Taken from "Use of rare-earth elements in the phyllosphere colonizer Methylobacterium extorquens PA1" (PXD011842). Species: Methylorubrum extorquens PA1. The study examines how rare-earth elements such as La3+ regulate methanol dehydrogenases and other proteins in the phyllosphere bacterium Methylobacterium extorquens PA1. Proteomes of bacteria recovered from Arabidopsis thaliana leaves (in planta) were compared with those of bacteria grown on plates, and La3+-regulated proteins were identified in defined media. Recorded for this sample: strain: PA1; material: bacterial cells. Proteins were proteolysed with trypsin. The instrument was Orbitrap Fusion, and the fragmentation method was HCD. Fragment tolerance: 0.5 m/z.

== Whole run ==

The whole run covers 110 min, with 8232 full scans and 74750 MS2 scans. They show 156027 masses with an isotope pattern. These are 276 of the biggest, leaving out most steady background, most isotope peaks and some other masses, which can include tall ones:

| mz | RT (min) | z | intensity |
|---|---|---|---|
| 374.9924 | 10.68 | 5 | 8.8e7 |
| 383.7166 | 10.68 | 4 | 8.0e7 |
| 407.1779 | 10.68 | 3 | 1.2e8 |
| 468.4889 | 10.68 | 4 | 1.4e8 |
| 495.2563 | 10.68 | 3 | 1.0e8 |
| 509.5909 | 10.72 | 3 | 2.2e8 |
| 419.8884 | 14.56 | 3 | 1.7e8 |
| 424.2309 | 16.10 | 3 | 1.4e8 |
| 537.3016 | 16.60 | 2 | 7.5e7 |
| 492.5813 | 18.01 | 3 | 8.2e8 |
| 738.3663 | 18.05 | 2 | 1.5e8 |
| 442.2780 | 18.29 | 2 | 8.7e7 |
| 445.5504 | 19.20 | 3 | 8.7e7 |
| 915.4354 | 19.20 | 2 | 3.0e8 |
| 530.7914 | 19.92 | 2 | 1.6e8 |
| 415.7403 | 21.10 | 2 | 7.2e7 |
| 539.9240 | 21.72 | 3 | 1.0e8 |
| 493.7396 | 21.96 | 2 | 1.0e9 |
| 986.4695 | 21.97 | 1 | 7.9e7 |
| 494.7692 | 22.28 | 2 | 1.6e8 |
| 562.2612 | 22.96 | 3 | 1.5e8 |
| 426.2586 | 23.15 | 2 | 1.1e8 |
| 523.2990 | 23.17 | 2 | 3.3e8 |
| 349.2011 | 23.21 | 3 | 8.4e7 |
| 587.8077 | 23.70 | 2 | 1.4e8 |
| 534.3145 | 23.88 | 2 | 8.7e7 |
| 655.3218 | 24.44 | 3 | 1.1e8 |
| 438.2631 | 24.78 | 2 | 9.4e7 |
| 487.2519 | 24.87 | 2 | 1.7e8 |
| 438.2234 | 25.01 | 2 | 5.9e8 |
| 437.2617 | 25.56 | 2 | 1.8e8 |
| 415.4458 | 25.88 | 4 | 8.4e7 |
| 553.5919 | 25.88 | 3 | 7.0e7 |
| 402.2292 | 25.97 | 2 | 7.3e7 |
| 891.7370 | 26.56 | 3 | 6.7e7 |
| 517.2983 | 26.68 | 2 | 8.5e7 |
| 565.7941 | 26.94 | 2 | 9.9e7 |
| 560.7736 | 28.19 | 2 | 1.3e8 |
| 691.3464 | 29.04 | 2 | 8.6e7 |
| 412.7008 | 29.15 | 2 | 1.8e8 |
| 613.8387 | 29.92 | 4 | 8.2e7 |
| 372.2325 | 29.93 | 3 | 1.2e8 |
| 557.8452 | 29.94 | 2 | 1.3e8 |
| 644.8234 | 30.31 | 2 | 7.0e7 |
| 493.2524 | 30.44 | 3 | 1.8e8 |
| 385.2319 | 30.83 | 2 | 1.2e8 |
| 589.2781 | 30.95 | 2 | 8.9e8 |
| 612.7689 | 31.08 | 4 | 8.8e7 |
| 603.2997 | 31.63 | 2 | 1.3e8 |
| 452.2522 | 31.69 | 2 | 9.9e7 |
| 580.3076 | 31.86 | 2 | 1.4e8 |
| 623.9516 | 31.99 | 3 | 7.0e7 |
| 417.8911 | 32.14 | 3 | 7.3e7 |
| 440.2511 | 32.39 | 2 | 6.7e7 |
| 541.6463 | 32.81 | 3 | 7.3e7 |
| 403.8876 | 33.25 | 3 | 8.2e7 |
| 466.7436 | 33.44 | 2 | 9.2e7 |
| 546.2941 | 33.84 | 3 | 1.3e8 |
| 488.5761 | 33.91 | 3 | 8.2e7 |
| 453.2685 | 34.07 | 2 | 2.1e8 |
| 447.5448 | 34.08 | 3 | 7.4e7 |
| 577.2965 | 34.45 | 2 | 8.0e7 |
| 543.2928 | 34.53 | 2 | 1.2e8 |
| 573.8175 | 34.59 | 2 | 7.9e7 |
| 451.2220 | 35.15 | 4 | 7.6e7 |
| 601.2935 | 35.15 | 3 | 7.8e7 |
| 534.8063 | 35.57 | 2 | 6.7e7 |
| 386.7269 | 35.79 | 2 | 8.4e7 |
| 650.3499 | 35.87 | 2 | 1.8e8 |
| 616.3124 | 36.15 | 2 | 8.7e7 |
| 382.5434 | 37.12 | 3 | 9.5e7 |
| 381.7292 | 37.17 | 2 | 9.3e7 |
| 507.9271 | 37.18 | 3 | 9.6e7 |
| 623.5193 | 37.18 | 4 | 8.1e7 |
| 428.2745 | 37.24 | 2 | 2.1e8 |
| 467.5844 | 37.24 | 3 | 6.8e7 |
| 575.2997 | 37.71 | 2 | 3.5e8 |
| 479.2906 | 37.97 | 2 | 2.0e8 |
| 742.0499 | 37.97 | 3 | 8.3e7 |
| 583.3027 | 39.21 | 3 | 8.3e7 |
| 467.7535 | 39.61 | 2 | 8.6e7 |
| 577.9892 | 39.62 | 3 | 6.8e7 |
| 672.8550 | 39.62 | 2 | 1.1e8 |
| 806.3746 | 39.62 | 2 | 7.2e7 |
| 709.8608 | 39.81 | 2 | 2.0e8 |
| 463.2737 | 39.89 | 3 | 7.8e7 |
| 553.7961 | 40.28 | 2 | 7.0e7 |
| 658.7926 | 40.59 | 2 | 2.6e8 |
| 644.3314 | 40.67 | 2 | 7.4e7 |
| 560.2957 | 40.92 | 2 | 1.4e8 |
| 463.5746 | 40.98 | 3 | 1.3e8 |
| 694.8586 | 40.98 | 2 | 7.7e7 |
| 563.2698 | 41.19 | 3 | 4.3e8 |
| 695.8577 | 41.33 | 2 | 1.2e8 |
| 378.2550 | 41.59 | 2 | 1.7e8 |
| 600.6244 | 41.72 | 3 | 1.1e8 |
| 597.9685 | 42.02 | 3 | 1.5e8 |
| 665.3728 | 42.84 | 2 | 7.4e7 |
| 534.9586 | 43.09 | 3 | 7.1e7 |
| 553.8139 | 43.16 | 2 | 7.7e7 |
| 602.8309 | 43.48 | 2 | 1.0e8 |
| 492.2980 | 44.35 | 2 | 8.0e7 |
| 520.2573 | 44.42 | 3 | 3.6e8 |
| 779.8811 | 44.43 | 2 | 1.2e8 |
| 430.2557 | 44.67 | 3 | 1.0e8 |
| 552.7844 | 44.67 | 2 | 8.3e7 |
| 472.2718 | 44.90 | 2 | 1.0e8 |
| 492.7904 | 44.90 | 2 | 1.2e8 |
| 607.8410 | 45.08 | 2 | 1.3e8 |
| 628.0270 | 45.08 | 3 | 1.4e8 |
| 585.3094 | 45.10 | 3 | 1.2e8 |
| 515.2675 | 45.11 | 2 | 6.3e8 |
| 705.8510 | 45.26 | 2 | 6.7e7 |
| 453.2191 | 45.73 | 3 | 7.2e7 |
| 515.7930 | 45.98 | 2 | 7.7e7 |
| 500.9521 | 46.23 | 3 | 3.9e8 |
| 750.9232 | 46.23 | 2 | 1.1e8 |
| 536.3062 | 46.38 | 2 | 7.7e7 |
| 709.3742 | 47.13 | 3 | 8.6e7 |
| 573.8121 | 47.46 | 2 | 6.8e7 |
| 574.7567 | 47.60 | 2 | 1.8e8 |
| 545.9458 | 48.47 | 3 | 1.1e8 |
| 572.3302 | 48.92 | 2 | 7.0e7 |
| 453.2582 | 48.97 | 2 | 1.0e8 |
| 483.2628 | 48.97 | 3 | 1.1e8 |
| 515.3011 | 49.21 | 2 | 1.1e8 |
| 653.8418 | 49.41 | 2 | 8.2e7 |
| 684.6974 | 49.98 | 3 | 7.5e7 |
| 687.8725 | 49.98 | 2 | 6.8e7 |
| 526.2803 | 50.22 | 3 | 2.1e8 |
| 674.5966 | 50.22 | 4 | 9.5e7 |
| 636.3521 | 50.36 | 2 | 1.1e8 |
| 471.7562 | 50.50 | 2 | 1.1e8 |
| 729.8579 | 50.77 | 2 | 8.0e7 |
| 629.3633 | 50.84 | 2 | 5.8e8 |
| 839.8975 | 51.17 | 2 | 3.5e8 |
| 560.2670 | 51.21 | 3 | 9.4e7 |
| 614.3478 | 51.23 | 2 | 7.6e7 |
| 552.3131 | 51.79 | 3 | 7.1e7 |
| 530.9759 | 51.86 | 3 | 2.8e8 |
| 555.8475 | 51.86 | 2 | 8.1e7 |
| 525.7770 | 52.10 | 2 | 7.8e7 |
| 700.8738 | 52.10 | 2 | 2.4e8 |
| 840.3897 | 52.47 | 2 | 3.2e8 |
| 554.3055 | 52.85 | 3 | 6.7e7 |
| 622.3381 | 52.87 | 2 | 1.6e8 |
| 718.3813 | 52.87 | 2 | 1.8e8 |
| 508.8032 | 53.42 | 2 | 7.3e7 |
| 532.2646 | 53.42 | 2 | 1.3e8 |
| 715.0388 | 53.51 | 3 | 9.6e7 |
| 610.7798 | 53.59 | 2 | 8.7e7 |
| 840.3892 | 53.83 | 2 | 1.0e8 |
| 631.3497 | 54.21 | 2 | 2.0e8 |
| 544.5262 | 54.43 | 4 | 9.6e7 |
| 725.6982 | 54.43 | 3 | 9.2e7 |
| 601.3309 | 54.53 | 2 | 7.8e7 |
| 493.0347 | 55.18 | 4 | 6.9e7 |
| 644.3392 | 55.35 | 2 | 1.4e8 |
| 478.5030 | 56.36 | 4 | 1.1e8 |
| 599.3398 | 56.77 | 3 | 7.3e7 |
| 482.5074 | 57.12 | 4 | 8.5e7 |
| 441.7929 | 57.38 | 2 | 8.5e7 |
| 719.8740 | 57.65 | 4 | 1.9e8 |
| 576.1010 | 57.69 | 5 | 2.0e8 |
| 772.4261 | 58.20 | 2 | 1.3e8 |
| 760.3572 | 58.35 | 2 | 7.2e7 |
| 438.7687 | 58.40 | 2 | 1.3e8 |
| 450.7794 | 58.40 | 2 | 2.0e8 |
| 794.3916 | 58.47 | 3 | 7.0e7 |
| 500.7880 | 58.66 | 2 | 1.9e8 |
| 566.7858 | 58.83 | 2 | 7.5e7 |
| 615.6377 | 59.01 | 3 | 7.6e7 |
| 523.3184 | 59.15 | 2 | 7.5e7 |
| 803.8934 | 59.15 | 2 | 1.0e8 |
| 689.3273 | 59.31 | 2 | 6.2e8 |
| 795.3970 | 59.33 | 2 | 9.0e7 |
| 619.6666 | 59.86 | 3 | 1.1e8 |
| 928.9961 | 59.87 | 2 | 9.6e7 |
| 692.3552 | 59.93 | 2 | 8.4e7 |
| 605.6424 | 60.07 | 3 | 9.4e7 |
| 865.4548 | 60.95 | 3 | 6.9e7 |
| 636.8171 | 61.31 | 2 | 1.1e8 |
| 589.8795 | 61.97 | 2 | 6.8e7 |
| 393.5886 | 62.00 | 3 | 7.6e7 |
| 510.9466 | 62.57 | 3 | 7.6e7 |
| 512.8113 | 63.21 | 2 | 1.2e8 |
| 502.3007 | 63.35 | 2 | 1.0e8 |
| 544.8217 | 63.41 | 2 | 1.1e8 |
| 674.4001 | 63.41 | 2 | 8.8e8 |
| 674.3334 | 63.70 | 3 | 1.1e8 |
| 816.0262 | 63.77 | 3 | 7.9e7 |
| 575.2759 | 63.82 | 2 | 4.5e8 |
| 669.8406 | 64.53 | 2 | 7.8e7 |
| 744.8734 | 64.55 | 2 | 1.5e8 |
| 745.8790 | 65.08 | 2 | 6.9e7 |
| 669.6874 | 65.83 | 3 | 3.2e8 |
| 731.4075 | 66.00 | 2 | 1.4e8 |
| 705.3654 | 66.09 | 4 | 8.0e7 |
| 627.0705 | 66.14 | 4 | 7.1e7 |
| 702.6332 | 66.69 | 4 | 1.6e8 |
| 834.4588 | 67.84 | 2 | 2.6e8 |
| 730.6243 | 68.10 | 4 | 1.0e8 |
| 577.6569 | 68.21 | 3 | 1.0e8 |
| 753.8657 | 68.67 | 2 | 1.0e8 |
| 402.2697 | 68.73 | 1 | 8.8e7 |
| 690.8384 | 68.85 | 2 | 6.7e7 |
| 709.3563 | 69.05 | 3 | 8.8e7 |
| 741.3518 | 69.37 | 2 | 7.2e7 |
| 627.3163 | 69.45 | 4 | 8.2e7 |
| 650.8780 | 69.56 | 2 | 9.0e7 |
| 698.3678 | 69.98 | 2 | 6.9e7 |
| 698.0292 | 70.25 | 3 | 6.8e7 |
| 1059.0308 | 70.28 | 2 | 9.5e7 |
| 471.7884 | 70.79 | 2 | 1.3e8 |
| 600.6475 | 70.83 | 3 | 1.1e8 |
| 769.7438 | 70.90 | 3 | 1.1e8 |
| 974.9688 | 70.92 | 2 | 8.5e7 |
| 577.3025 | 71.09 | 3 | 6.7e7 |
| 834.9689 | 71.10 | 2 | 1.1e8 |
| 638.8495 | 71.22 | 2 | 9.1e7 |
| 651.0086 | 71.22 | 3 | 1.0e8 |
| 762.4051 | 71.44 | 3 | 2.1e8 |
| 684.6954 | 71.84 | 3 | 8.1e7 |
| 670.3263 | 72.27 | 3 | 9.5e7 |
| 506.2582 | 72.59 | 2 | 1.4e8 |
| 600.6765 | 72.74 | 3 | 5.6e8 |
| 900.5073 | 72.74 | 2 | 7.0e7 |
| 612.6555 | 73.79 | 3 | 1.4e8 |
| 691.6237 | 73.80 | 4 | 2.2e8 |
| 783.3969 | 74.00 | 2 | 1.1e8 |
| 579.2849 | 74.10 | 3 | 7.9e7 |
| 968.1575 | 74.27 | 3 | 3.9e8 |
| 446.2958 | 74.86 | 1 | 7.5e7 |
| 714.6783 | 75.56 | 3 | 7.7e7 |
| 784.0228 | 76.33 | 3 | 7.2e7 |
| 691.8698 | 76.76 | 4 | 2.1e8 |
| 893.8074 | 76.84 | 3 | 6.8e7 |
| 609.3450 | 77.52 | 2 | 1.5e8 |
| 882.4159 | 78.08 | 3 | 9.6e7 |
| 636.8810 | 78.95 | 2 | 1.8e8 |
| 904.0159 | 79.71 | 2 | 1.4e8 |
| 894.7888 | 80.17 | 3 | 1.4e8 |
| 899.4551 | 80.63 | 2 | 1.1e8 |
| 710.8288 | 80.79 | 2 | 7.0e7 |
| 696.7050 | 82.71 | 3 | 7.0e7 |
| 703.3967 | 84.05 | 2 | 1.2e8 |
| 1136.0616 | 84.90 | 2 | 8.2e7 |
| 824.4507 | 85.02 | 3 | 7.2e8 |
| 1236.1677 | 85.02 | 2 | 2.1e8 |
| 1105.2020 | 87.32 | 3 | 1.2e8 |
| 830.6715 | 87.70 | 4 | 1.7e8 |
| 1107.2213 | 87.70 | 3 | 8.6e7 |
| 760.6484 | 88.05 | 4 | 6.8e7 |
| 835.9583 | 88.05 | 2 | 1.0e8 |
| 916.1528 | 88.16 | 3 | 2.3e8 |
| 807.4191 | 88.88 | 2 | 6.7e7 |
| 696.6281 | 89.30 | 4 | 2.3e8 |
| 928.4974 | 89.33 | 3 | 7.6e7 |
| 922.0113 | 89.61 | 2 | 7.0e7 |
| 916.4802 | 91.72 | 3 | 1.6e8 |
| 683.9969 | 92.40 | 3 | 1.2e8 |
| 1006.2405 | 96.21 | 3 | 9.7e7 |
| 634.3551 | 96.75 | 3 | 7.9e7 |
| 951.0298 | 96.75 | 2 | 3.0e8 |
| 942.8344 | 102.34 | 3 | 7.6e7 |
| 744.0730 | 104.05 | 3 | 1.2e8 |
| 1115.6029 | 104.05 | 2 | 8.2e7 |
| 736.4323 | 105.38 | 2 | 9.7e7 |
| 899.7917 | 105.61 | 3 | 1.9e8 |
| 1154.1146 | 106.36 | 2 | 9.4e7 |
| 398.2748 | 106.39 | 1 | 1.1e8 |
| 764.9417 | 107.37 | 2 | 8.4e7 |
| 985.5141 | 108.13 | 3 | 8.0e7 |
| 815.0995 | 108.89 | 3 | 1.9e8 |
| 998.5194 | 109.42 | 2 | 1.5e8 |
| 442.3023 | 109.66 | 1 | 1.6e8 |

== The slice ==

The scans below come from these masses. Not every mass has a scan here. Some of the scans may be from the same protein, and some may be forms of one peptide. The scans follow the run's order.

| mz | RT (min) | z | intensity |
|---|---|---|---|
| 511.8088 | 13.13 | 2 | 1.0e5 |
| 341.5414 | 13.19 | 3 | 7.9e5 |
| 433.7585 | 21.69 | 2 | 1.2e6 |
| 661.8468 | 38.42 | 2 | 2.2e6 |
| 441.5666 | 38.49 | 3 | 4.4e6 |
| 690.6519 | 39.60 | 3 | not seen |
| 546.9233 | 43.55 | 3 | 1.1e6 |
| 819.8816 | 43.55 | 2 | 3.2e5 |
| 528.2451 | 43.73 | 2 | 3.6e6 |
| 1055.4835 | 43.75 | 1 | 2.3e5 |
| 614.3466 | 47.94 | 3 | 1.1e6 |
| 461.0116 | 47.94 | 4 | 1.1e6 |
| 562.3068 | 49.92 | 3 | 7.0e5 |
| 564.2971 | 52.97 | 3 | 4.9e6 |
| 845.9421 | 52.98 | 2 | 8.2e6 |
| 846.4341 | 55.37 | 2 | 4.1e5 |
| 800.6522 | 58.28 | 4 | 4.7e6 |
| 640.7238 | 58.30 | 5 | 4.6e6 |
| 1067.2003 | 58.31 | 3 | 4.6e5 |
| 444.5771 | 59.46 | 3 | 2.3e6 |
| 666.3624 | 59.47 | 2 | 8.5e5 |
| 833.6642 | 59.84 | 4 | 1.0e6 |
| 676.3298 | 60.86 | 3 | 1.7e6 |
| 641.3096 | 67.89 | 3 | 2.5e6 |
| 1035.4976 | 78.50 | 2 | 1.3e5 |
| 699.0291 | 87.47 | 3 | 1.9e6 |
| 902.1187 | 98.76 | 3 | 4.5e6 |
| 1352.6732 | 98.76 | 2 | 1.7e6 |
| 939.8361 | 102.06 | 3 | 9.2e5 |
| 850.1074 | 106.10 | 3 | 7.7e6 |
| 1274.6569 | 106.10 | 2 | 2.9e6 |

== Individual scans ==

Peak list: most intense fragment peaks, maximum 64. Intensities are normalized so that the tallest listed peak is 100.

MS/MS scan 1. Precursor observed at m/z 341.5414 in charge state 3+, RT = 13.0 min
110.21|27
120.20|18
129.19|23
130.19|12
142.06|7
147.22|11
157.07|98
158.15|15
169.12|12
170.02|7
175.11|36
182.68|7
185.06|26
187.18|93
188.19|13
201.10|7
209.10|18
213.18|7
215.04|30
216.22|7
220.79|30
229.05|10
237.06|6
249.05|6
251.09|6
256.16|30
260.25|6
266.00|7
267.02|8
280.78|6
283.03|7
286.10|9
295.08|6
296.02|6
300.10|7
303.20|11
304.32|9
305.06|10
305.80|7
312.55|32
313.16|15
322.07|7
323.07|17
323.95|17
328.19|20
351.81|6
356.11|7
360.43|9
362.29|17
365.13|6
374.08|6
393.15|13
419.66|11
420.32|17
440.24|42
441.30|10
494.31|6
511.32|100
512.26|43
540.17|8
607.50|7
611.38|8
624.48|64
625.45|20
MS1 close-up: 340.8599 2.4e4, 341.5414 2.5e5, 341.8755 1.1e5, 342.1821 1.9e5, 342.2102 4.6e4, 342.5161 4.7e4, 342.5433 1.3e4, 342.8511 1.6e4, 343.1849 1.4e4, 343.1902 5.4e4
Marked peaks:
- 157.07: y1-18 or a2
- 175.11: y1
- 185.06: b2
- 209.10: y5^3
- 220.79: y3^2
- 256.16: y4^2
- 300.10: b3
- 303.20: y2
- 312.55: y5^2
- 362.29: y6^2
- 419.66: y7^2
- 440.24: y3
- 441.30: y3 isotope
- 511.32: y4
- 624.48: y5
- 625.45: y5 isotope
Peptide call: ALDVIAHKR
Conf.: 0.99

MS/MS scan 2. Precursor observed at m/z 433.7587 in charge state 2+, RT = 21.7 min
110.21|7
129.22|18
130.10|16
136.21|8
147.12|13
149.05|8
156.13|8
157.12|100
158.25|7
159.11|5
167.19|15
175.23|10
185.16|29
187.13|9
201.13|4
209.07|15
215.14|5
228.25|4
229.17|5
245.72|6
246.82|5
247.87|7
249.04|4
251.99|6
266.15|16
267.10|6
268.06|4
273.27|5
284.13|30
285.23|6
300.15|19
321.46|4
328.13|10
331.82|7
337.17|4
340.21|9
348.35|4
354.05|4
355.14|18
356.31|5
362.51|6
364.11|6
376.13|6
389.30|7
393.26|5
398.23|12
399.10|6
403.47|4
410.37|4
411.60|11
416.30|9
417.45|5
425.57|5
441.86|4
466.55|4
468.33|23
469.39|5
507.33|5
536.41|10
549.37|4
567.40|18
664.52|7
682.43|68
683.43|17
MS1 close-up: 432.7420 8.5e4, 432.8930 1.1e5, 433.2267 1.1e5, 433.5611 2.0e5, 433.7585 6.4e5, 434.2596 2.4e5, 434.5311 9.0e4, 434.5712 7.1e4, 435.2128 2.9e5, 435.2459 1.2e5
Compared with scan 1, the neutral mass is about 156.10 Da lighter. The peaks in common include scan 1's b2 and b3. Shifted by that mass: that scan's y2 to 147.12 (y1 here), y3 to 284.13 (y2 here), y4 to 355.14 (y3 here), y5 to 468.33 (y4 here).
Marked peaks:
- 110.21: imm. H
- 129.22: y1-18
- 147.12: y1
- 157.12: a2
- 167.19: b2-18
- 185.16: b2
- 266.15: y2-18
- 284.13: y2
- 300.15: b3
- 337.17: y3-18
- 355.14: y3
- 356.31: y3 isotope
- 398.23: y7^2
- 468.33: y4
- 469.39: y4 isotope
- 549.37: y5-18
- 567.40: y5
- 682.43: y6
- 683.43: y6 isotope
Peptide call: ALDVIAHK
Conf.: 0.99

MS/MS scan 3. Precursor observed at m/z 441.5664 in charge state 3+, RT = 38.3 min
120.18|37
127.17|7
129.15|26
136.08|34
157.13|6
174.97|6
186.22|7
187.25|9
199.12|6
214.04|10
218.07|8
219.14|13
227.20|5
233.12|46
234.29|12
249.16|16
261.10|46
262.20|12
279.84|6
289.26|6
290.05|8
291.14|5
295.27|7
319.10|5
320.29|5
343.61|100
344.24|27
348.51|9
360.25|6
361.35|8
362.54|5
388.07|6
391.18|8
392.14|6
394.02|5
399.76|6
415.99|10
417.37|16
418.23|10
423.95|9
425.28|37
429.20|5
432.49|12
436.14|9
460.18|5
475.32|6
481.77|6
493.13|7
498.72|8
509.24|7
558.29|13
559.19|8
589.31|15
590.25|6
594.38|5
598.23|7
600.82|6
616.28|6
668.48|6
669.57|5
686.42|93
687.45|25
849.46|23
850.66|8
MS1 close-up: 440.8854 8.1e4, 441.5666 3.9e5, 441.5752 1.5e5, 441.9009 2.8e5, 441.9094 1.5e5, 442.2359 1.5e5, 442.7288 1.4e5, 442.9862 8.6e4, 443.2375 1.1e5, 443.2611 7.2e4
Marked peaks:
- 120.18: imm. F
- 129.15: y1-18
- 136.08: imm. Y
- 186.22: a3
- 214.04: b3
- 295.27: y5^2
- 343.61: y6^2
- 361.35: b4
- 417.37: y3
- 425.28: y7^2
- 481.77: y8^2
- 589.31: y5
- 590.25: y5 isotope
- 686.42: y6
- 687.45: y6 isotope
- 849.46: y7
- 850.66: y7 isotope
Peptide call: GGVFLYPGDNRK
Conf.: 0.99

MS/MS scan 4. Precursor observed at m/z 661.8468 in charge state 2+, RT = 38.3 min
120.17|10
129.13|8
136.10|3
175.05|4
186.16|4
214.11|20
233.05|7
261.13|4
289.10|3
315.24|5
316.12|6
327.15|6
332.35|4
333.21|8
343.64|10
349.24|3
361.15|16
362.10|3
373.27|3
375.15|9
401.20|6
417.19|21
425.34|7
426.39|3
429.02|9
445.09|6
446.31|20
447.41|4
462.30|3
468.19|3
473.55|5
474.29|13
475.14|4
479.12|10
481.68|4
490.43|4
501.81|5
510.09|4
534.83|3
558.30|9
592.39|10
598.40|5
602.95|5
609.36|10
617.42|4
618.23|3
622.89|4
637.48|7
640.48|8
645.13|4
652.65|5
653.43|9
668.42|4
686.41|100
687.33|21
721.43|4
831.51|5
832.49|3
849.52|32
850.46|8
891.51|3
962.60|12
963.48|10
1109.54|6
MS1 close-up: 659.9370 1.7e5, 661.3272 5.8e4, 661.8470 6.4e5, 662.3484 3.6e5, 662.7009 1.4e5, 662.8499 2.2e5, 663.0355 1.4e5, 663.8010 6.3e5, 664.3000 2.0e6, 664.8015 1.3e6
Same neutral mass as scan 3, at another charge and at about the same time. Shared peaks include that scan's b3, b4, y3, y6, y6^2, y7 and y7^2.
Marked peaks:
- 120.17: imm. F
- 129.13: y1-18
- 136.10: imm. Y
- 186.16: a3
- 214.11: b3
- 333.21: a4
- 343.64: y6^2
- 361.15: b4
- 362.10: b4 isotope
- 417.19: y3
- 425.34: y7^2
- 446.31: a5
- 474.29: b5
- 475.14: b5 isotope
- 609.36: a6
- 637.48: b6
- 668.42: y6-18
- 686.41: y6
- 687.33: y6 isotope
- 831.51: y7-18
- 849.52: y7
- 850.46: y7 isotope
- 962.60: y8
- 1109.54: y9
Peptide call: GGVFLYPGDNRK
Conf.: 0.90

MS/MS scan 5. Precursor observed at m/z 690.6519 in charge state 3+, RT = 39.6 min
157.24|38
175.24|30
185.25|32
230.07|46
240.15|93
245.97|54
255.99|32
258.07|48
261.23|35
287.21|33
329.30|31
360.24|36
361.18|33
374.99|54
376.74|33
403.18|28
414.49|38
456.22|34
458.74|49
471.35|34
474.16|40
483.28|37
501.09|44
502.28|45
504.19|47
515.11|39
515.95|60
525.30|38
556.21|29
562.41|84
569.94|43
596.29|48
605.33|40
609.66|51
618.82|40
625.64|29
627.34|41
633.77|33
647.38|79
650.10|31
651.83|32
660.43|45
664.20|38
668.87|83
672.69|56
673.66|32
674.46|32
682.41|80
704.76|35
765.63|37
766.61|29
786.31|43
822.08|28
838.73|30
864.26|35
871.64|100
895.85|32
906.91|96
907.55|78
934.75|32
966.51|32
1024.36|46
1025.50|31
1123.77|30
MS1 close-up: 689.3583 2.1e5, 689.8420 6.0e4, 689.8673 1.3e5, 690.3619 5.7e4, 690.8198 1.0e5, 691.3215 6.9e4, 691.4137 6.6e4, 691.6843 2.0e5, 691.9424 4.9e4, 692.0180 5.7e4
Marked peaks: no ion series assigned
Peptide call: no reliable match

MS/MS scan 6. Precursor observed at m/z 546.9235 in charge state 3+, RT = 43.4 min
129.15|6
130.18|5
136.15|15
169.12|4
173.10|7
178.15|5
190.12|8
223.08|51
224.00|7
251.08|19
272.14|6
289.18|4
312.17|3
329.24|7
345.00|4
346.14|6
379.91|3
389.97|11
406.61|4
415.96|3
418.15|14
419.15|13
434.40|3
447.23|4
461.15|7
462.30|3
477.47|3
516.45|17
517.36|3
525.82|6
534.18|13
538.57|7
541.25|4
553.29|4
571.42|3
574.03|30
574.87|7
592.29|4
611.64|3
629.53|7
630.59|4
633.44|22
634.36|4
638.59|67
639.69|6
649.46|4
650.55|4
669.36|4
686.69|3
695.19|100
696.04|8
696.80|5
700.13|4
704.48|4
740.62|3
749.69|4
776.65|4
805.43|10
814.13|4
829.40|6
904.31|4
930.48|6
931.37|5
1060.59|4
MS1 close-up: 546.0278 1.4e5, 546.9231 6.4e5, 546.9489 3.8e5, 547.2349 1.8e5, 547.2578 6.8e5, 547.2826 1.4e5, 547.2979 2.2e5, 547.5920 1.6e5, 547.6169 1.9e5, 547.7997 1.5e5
Marked peaks:
- 136.15: imm. Y
- 223.08: a2
- 251.08: b2
- 272.14: y2
- 312.17: y3-17
- 329.24: y3
- 346.14: b3-18
- 379.91: y7^2
- 516.45: y9^2
- 574.03: y10^2
- 638.59: y11^2
- 695.19: y12^2
Peptide call: SYIEDC(+57.02)LRGSEGPR
Conf.: 0.99

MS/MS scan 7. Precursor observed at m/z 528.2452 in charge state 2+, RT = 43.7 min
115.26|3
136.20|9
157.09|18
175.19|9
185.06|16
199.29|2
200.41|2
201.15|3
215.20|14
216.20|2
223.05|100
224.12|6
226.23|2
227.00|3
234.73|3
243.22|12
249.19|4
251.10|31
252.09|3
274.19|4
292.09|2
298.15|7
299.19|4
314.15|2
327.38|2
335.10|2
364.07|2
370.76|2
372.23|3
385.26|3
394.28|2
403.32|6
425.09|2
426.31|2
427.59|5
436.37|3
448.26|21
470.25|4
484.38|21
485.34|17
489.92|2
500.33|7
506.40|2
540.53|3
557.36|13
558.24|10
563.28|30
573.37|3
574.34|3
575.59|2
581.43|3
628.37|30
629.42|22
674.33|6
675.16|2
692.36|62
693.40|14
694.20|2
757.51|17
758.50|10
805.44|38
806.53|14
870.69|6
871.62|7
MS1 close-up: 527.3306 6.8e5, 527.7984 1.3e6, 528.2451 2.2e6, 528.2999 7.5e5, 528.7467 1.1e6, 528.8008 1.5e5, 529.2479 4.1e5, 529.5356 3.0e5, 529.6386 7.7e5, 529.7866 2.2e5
Marked peaks:
- 136.20: imm. Y
- 157.09: y1-18
- 175.19: y1
- 223.05: a2
- 251.10: b2
- 448.26: y3
- 563.28: y4
- 674.33: y5-18
- 675.16: y5-18 isotope
- 692.36: y5
- 693.40: y5 isotope
- 805.44: y6
- 806.53: y6 isotope
Peptide call: SYIEDC(+57.02)LR
Conf.: 0.99

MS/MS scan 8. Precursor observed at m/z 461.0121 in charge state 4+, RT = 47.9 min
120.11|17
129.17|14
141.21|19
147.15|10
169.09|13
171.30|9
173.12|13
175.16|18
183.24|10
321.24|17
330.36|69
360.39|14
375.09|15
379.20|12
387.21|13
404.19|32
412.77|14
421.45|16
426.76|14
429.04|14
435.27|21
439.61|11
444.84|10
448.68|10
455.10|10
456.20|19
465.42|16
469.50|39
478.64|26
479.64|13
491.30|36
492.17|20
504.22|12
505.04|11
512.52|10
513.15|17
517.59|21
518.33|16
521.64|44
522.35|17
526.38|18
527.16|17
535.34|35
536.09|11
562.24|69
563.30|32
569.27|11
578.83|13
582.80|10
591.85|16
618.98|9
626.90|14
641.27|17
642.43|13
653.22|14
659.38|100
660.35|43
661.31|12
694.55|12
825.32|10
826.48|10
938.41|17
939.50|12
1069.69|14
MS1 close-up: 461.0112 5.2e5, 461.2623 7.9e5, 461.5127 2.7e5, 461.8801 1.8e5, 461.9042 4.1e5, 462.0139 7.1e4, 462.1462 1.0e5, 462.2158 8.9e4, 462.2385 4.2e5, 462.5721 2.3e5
Marked peaks:
- 175.16: y1
- 330.36: y6^2
- 387.21: y3-17 or y7^2
- 404.19: y3
- 435.27: b7^2
- 491.30: y4
- 526.38: b9-18^2
- 535.34: b9^2
- 562.24: y5
- 563.30: y5 isotope
- 582.80: b10-18^2
- 659.38: y6
- 660.35: y6 isotope
- 1069.69: b9
Peptide call: DKRLENLSLLPASQTR
Conf.: 0.99

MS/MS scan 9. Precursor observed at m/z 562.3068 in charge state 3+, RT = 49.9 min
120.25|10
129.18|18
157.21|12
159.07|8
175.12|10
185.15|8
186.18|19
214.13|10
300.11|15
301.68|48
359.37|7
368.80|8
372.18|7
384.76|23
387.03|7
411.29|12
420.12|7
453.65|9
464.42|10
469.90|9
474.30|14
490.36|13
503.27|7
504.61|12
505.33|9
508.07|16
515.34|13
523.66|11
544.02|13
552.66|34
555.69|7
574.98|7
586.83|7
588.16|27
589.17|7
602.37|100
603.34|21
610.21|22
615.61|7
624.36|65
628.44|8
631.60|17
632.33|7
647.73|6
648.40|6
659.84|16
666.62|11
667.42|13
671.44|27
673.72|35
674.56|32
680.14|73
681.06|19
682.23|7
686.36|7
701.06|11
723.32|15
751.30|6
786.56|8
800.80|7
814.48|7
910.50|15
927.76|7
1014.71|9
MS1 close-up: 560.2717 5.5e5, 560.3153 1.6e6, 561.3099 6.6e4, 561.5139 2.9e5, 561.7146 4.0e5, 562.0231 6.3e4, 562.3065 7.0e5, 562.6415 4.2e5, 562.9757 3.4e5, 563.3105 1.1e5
Marked peaks:
- 129.18: a1 or y1-18
- 157.21: b1
- 301.68: y5^2
- 372.18: y10^3
- 384.76: b7^2 or y7-18^2
- 505.33: y4
- 508.07: y9^2
- 602.37: y5
- 603.34: y5 isotope
- 671.44: b6
- 701.06: y13^2
- 786.56: y7
- 1014.71: y9
Peptide call: (+43.01)-LKGETVPMAIPSDRK
Conf.: 0.35

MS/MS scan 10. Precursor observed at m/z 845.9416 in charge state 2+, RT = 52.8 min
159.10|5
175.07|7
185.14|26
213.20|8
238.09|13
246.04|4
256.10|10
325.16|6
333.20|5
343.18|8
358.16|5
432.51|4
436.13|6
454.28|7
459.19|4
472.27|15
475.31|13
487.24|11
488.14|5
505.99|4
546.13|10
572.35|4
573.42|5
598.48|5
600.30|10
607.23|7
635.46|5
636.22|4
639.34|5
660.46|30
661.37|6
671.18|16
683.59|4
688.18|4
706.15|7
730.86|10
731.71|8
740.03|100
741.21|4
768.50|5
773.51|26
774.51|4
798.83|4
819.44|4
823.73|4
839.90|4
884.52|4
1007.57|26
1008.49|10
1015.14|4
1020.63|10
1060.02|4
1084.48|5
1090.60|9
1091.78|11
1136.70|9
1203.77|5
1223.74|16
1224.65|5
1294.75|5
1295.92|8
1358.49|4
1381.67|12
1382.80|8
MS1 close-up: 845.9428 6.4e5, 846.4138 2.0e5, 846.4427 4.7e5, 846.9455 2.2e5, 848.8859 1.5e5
Marked peaks:
- 175.07: y1
- 185.14: a2
- 213.20: b2
- 475.31: y4
- 660.46: y6
- 661.37: y6 isotope
- 730.86: y14-18^2
- 740.03: y14^2
- 773.51: y7
- 774.51: y7 isotope
- 819.44: a8
- 1007.57: y9
- 1008.49: y9 isotope
- 1136.70: y10
- 1223.74: y11
- 1224.65: y11 isotope
- 1294.75: y12
- 1381.67: y13
- 1382.80: y13 isotope
Peptide call: IVPSASEYAINASNVR
Conf.: 0.99

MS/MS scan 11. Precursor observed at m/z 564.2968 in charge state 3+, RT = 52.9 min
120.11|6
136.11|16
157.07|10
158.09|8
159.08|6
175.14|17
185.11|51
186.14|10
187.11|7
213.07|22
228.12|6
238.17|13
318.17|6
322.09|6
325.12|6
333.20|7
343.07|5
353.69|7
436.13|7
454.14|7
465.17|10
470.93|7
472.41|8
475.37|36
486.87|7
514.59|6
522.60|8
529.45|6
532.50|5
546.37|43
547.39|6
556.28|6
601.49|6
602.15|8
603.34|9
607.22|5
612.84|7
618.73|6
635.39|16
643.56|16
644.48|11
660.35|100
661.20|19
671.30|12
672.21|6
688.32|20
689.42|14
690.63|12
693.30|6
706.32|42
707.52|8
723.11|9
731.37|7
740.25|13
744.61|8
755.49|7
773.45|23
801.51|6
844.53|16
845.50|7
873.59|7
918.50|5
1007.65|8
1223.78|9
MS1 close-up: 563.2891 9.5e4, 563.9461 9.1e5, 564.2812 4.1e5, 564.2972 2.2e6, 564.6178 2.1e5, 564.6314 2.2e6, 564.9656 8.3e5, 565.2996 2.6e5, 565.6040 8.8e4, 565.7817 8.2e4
Same neutral mass as scan 10, at another charge and at about the same time. Shared peaks include scan 10's b2, y1, y4, y6, y7, y9, y11 and y14^2.
Marked peaks:
- 136.11: imm. Y
- 157.07: y1-18
- 175.14: y1
- 185.11: a2
- 213.07: b2
- 238.17: y4^2
- 475.37: y4
- 546.37: y5
- 547.39: y5 isotope
- 603.34: y11-18^2
- 643.56: b13-18^2
- 660.35: y6
- 661.20: y6 isotope
- 740.25: y14^2
- 755.49: y7-18
- 773.45: y7
- 844.53: y8
- 845.50: y8 isotope
- 918.50: b9
- 1007.65: y9
- 1223.78: y11
Peptide call: IVPSASEYAINASNVR
Conf.: 0.99

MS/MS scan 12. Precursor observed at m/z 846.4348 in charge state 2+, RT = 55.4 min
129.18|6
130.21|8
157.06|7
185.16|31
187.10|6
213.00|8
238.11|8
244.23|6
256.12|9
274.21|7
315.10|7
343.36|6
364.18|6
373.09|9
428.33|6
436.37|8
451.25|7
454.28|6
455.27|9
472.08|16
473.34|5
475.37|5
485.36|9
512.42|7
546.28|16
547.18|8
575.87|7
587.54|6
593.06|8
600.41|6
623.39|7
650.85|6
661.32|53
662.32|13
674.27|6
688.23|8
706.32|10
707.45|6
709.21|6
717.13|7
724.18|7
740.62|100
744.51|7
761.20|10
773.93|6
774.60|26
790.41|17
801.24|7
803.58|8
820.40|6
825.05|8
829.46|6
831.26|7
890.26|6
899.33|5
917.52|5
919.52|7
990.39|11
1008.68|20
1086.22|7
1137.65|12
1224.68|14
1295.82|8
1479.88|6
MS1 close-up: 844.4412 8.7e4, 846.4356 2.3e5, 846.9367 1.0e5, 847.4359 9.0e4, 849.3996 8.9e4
Relative to scan 11, this peptide measures about 0.99 Da heavier. Shared peaks include scan 11's b2, y4, y5 and y14^2.
Marked peaks:
- 157.06: y1-18
- 185.16: a2
- 213.00: b2
- 256.12: y2-18
- 274.21: y2
- 475.37: y4
- 546.28: y5
- 661.32: y6
- 662.32: y6 isotope
- 740.62: y14^2
- 774.60: y7
- 829.46: b8-18
- 1008.68: y9
- 1137.65: y10
- 1224.68: y11
- 1295.82: y12
- 1479.88: y14
Peptide call: IVPSASEYAIN(+0.98)ASNVR
Conf.: 0.95

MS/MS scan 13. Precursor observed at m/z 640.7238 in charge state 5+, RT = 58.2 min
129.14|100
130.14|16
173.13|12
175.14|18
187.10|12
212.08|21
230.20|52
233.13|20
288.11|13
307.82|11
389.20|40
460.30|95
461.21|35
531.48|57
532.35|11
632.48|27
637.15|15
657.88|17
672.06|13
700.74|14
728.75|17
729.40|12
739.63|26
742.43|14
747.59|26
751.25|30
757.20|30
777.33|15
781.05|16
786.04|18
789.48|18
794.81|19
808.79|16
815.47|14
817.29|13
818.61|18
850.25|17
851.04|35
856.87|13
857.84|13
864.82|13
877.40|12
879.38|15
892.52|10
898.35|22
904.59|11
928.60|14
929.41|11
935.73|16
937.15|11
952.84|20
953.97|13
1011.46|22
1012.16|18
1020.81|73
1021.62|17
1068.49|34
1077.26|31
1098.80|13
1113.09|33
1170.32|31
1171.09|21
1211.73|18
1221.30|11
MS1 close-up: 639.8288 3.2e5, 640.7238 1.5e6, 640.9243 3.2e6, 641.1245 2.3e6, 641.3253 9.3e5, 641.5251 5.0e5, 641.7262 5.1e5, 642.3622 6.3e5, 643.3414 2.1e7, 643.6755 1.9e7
Marked peaks:
- 175.14: y1
- 230.20: b2
- 288.11: y2
- 389.20: y3
- 460.30: y4
- 461.21: y4 isotope
- 531.48: y5
- 532.35: y5 isotope
- 632.48: y6
- 657.88: b12^2
- 729.40: y7-18
- 747.59: y7
- 786.04: y15^2
- 815.47: b15^2
- 818.61: y8
- 864.82: b16^2
- 1068.49: y20^2
Peptide call: TKPYGSSLDDHLDAEVAREPSLADTAATIR
Conf.: 0.99

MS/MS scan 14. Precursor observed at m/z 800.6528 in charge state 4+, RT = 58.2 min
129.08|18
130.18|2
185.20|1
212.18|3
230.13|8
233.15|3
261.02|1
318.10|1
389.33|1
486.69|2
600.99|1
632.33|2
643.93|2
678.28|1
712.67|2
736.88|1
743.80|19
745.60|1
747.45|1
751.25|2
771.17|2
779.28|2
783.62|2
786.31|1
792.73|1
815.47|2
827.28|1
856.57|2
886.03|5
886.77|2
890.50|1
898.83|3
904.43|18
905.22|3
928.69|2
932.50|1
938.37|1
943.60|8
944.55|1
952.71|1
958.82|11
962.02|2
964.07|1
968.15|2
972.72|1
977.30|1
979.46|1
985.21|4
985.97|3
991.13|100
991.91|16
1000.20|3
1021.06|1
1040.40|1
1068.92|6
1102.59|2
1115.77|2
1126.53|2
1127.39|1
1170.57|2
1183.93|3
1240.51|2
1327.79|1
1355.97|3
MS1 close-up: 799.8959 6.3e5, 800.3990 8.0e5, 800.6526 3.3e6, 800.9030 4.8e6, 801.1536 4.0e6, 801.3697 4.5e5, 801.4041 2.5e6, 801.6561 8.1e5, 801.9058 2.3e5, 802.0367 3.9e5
Marked peaks:
- 212.18: b2-18
- 230.13: b2
- 886.03: y17^2
- 904.43: y26^3
- 943.60: y18^2
- 958.82: y27^3
- 991.13: y28^3
- 1000.20: y19^2
- 1068.92: y20^2
- 1183.93: y22^2
- 1240.51: y23^2
- 1355.97: y26^2
Peptide call: TKPYGSSLDDHLDAEVAREPSLADTAATIR
Conf.: 0.99

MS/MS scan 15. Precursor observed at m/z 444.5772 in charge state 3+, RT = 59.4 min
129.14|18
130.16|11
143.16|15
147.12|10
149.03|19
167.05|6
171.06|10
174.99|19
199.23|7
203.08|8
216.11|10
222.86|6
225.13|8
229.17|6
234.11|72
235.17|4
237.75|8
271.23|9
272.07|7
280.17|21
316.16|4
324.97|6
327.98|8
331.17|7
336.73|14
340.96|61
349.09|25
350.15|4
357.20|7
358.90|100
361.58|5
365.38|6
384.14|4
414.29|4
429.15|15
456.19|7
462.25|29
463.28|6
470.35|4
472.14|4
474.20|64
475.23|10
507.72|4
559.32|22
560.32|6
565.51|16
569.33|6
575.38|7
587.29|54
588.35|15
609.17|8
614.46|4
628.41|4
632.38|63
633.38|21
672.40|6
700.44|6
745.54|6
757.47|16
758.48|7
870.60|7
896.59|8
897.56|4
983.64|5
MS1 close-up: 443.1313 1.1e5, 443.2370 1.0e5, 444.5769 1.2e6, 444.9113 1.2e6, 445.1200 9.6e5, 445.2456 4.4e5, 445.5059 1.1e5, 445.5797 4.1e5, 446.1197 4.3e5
Marked peaks:
- 129.14: y1-18
- 147.12: y1
- 174.99: a2 or y3^2
- 203.08: b2
- 216.11: y2-18
- 234.11: y2
- 237.75: b4^2
- 331.17: y3-18
- 349.09: y3
- 350.15: y3 isotope
- 456.19: b4-18
- 462.25: y4
- 463.28: y4 isotope
- 474.20: b4
- 475.23: b4 isotope
- 559.32: a5
- 565.51: y10^2
- 569.33: b5-18
- 575.38: y5
- 587.29: b5
- 588.35: b5 isotope
- 632.38: y6
- 633.38: y6 isotope
- 700.44: b6
- 745.54: y7
- 757.47: b7
- 758.48: b7 isotope
- 870.60: b8
- 983.64: b9
Peptide call: DSDRIIGLLDSK
Conf.: 0.99

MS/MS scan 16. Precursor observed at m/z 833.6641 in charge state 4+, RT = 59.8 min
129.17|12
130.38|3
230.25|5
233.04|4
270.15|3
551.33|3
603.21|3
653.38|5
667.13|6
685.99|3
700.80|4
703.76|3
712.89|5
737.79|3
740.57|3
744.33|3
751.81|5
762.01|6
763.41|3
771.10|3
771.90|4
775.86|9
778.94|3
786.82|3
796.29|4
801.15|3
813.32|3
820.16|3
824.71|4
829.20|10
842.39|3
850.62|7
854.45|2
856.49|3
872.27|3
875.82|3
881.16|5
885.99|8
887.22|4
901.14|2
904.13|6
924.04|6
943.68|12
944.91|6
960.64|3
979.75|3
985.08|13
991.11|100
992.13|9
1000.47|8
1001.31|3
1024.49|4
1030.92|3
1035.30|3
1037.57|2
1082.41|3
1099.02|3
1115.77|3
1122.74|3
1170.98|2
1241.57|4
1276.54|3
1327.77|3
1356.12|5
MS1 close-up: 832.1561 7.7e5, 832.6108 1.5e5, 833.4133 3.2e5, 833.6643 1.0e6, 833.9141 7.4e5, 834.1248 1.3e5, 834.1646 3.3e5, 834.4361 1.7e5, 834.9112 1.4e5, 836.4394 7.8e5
Marked peaks:
- 233.04: b2
- 270.15: y2-18
- 603.21: b5-18
- 829.20: precursor-18^4
- 885.99: y17^2
- 943.68: y18^2
- 985.08: y28-18^3
- 991.11: y28^3
- 1000.47: y10-18 or y19^2
- 1115.77: y11
Peptide call: MTKPYGSSLDDHLDAEVAREPSLADTAATIR isolated at M+1
Conf.: 0.99

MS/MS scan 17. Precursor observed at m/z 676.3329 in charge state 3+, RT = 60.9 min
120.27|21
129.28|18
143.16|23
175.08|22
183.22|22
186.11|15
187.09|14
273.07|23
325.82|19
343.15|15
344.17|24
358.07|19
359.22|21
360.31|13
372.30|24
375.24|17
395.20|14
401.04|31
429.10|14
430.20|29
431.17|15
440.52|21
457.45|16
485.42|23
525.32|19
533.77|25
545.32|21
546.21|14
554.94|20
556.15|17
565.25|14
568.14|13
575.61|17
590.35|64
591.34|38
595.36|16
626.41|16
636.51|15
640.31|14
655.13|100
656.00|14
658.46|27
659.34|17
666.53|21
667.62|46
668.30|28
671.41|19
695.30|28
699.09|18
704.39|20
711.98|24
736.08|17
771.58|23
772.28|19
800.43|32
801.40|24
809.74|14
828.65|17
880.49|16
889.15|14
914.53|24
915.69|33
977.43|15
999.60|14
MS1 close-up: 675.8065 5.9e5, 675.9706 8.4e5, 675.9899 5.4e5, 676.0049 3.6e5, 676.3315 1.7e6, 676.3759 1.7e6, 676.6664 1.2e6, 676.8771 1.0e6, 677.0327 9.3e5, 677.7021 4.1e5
Marked peaks:
- 175.08: y1
- 273.07: b3
- 359.22: y3
- 372.30: b4
- 401.04: y7^2
- 429.10: b5
- 430.20: y4
- 590.35: y5
- 668.30: b7-18
- 671.41: y12^2
- 800.43: y7
- 828.65: y15^2
- 914.53: y8
- 999.60: b10
Peptide call: ASNVGC(+57.02)PVTLNNPLC(+57.02)APSR
Conf.: 0.99

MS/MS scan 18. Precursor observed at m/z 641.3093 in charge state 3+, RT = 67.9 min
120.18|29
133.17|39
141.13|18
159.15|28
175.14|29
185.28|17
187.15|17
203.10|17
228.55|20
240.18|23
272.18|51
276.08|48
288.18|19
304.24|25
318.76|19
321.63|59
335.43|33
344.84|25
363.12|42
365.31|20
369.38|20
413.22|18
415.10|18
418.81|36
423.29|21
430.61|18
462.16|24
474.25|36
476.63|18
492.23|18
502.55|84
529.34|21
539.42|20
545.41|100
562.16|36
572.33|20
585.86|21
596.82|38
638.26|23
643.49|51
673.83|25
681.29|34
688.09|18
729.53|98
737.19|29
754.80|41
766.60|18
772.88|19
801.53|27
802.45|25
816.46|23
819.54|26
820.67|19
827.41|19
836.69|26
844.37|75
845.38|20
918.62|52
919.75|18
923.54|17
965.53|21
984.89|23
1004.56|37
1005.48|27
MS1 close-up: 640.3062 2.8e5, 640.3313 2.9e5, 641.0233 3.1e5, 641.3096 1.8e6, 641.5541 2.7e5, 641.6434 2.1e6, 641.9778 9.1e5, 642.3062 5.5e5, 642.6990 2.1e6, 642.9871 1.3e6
Marked peaks:
- 120.18: imm. F
- 159.15: imm. W
- 175.14: y1
- 203.10: b3^2
- 240.18: b2-18
- 304.24: y2
- 365.31: y7^2
- 474.25: y4
- 545.41: y5
- 729.53: y7
- 819.54: b6
- 844.37: y8
- 845.38: y8 isotope
- 918.62: b7
- 919.75: b7 isotope
- 1004.56: y9
- 1005.48: y9 isotope
Peptide call: EKFDWIVC(+57.02)DSPAGIER
Conf.: 0.99

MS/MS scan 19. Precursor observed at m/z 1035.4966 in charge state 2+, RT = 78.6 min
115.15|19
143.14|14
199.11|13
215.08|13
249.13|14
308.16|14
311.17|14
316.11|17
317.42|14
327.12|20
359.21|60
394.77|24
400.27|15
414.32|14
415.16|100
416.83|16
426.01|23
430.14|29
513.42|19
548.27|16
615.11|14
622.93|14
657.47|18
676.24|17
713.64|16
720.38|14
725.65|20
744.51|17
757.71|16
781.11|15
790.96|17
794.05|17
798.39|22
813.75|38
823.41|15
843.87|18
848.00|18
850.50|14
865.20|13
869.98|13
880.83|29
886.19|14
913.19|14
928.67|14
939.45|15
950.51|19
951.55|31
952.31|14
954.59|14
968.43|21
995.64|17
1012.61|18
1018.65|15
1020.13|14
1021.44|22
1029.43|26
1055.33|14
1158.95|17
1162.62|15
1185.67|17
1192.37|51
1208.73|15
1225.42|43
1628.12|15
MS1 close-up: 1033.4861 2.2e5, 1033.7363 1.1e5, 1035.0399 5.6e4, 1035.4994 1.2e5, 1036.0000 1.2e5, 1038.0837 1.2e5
Marked peaks: no ion series assigned
Peptide call: unknown

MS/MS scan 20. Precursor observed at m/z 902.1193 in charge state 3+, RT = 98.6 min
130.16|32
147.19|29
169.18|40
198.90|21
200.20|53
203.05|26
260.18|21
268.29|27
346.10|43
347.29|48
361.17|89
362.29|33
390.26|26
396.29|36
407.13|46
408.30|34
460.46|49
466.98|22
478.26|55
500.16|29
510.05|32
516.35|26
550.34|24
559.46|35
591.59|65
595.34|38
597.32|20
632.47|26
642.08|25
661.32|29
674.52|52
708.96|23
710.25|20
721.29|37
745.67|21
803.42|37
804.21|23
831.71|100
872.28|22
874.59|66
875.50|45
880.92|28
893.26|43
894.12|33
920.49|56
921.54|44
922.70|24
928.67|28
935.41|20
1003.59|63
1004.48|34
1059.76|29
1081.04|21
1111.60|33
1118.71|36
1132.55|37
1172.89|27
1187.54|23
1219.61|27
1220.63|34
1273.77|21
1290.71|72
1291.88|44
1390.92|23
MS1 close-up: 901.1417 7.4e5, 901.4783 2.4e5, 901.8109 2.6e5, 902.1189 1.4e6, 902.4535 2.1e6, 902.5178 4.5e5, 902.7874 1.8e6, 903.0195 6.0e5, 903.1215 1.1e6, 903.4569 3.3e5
Marked peaks:
- 147.19: y1
- 260.18: y2
- 361.17: y3
- 390.26: b3-17
- 407.13: b3
- 460.46: y4
- 478.26: b4
- 559.46: y5
- 674.52: y6
- 803.42: y7
- 874.59: y8
- 875.50: y8 isotope
- 893.26: y17^2
- 920.49: b8
- 928.67: y18^2
- 1003.59: y9
- 1004.48: y9 isotope
- 1132.55: y10
- 1172.89: b22^2
- 1187.54: b11
- 1219.61: y11
- 1273.77: y12-17
- 1290.71: y12
- 1291.88: y12 isotope
Peptide call: FMQALEEAPVAQVASEEAEDVVTLK
Conf.: 0.99

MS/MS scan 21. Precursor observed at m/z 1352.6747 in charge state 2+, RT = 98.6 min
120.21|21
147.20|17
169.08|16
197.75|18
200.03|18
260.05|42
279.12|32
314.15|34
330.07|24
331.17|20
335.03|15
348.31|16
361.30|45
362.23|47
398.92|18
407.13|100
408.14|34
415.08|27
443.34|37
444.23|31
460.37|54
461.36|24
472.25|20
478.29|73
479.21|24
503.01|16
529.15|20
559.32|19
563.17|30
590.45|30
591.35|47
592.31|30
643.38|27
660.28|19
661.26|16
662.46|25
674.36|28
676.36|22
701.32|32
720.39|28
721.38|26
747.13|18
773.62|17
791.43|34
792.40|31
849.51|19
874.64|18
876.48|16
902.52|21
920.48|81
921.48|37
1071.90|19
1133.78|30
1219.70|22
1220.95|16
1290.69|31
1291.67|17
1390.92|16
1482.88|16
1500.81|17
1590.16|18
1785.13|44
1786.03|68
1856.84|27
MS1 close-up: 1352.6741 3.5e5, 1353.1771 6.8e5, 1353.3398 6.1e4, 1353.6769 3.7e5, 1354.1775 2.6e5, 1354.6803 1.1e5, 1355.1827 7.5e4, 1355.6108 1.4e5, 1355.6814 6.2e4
The same neutral mass as scan 20, in a different charge state and at about the same time. Shared peaks include that scan's y2, y3, y4, y5, y6, y8, y11 and y12.
Marked peaks:
- 147.20: y1
- 260.05: y2
- 279.12: b2
- 361.30: y3
- 407.13: b3
- 408.14: b3 isotope
- 443.34: y4-17
- 460.37: y4
- 478.29: b4
- 479.21: b4 isotope
- 559.32: y5
- 591.35: b5
- 674.36: y6
- 720.39: b6
- 849.51: b7
- 874.64: y8
- 902.52: b8-18
- 920.48: b8
- 921.48: b8 isotope
- 1219.70: y11
- 1290.69: y12
- 1291.67: y12 isotope
- 1500.81: y14-17
- 1785.13: y17
Peptide call: FMQALEEAPVAQVASEEAEDVVTLK
Conf.: 0.99

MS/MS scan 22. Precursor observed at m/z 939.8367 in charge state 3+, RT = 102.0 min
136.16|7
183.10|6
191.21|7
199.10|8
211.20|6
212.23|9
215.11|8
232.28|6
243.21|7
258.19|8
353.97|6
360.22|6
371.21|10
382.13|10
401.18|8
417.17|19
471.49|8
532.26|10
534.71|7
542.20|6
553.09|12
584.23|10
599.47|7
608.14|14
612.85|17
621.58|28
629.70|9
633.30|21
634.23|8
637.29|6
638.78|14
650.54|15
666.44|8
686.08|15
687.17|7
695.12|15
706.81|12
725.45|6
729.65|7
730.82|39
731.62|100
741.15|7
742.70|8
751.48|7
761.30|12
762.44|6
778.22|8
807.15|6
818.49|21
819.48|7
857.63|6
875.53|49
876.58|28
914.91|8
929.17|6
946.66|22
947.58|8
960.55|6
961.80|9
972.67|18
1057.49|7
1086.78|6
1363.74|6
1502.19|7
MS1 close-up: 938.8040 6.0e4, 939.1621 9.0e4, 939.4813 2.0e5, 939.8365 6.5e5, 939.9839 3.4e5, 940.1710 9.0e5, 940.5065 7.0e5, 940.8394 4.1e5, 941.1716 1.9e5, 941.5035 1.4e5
Marked peaks:
- 136.16: imm. Y
- 215.11: y2-17
- 232.28: y2
- 360.22: y3
- 417.17: y4
- 532.26: y5
- 621.58: b11^2
- 633.30: y6
- 634.23: y6 isotope
- 695.12: b12^2
- 706.81: y15-17^2 or y15-18^2
- 751.48: b13^2
- 761.30: y8
- 762.44: y8 isotope
- 818.49: y9
- 819.48: y9 isotope
- 875.53: y10
- 876.58: y10 isotope
- 946.66: y11
- 947.58: y11 isotope
- 960.55: b8
Peptide call: LRLLYETAPIAFLIEQAGGGATDGQGR
Conf.: 0.99

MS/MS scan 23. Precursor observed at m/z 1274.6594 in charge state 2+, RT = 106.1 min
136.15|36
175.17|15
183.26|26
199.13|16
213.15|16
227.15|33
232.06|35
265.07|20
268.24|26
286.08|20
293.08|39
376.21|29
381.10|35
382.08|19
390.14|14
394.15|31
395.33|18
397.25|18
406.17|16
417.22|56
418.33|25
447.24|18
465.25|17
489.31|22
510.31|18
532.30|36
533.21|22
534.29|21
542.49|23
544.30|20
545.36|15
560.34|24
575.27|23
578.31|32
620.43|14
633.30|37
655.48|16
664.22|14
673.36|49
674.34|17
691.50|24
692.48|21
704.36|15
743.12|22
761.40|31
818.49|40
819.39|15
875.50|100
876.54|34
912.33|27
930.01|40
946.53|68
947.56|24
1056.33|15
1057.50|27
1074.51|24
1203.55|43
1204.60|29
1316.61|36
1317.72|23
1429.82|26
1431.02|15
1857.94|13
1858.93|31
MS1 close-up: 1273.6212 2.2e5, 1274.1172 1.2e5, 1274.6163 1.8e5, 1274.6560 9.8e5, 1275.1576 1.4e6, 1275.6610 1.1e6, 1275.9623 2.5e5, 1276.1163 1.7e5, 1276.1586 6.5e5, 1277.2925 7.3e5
Against scan 22, the neutral mass is about 269.18 Da lighter. The peaks in common include scan 22's y2, y4, y5, y6, y8, y9, y10 and y11. Shifted by that mass: scan 22's b8 to 691.50 (b6 here).
Marked peaks:
- 136.15: imm. Y
- 175.17: y1
- 199.13: a2
- 227.15: b2
- 232.06: y2
- 390.14: b3
- 417.22: y4
- 532.30: y5
- 620.43: b5
- 633.30: y6
- 673.36: b6-18
- 674.34: b6-18 isotope
- 691.50: b6
- 704.36: y7
- 761.40: y8
- 818.49: y9
- 819.39: y9 isotope
- 875.50: y10
- 876.54: y10 isotope
- 946.53: y11
- 947.56: y11 isotope
- 1057.50: y12-17
- 1074.51: y12
- 1203.55: y13
- 1204.60: y13 isotope
- 1316.61: y14
- 1317.72: y14 isotope
- 1429.82: y15
- 1431.02: y15 isotope
- 1857.94: y19
Peptide call: LLYETAPIAFLIEQAGGGATDGQGR
Conf.: 0.99

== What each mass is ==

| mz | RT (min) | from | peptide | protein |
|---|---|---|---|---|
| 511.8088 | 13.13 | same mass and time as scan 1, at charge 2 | ALDVIAHKR | fbp |
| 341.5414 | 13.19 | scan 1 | ALDVIAHKR | fbp |
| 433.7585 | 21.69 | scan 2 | ALDVIAHK | fbp |
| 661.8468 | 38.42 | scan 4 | GGVFLYPGDNRK | fbp |
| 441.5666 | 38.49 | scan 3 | GGVFLYPGDNRK | fbp |
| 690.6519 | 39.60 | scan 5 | unknown | - |
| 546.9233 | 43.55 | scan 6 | SYIEDC(+57.02)LRGSEGPR | fbp |
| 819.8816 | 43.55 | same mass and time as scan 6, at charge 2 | SYIEDC(+57.02)LRGSEGPR | fbp |
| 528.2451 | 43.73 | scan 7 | SYIEDC(+57.02)LR | fbp |
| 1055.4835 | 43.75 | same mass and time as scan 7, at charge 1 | SYIEDC(+57.02)LR | fbp |
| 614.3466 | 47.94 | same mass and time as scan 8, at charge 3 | DKRLENLSLLPASQTR | minD |
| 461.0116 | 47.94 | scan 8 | DKRLENLSLLPASQTR | minD |
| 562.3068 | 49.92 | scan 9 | (+43.01)-LKGETVPMAIPSDRK (only a guess) | minD, if the peptide is right |
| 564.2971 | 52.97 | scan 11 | IVPSASEYAINASNVR | fbp |
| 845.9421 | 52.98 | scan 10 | IVPSASEYAINASNVR | fbp |
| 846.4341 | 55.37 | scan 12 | IVPSASEYAIN(+0.98)ASNVR | fbp |
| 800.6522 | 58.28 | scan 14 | TKPYGSSLDDHLDAEVAREPSLADTAATIR | fbp |
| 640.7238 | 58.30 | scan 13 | TKPYGSSLDDHLDAEVAREPSLADTAATIR | fbp |
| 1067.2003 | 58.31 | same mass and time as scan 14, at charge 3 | TKPYGSSLDDHLDAEVAREPSLADTAATIR | fbp |
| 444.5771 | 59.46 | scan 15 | DSDRIIGLLDSK | minD |
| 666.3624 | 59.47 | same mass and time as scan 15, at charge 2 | DSDRIIGLLDSK | minD |
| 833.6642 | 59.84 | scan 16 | MTKPYGSSLDDHLDAEVAREPSLADTAATIR isolated at M+1 | fbp |
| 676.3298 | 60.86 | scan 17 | ASNVGC(+57.02)PVTLNNPLC(+57.02)APSR | minD |
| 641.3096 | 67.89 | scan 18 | EKFDWIVC(+57.02)DSPAGIER | minD |
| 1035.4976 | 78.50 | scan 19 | unknown | - |
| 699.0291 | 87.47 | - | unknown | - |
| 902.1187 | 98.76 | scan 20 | FMQALEEAPVAQVASEEAEDVVTLK | fbp |
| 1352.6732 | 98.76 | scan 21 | FMQALEEAPVAQVASEEAEDVVTLK | fbp |
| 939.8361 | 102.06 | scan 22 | LRLLYETAPIAFLIEQAGGGATDGQGR | fbp |
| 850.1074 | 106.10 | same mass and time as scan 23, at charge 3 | LLYETAPIAFLIEQAGGGATDGQGR | fbp |
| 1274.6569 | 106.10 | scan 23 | LLYETAPIAFLIEQAGGGATDGQGR | fbp |

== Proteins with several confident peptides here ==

- Scans 1, 2, 3, 4, 6, 7, 10, 11, 12, 13, 14, 16, 20, 21, 22 and 23: 11 peptides of Fructose-1,6-bisphosphatase class 1 (fbp, A9W1C8, Methylorubrum extorquens). These scans cover residues 1-31, 68-101, 194-209, 217-230, 253-264 and 271-297 of its 348 residues.
- Scans 8, 15, 17 and 18: 4 peptides of Septum site-determining protein MinD (minD, A0A1S1P9K6, Methylorubrum extorquens). These scans cover residues 77-92, 111-126, 151-162 and 218-236 of its 271 residues. Scan 9 may belong here too.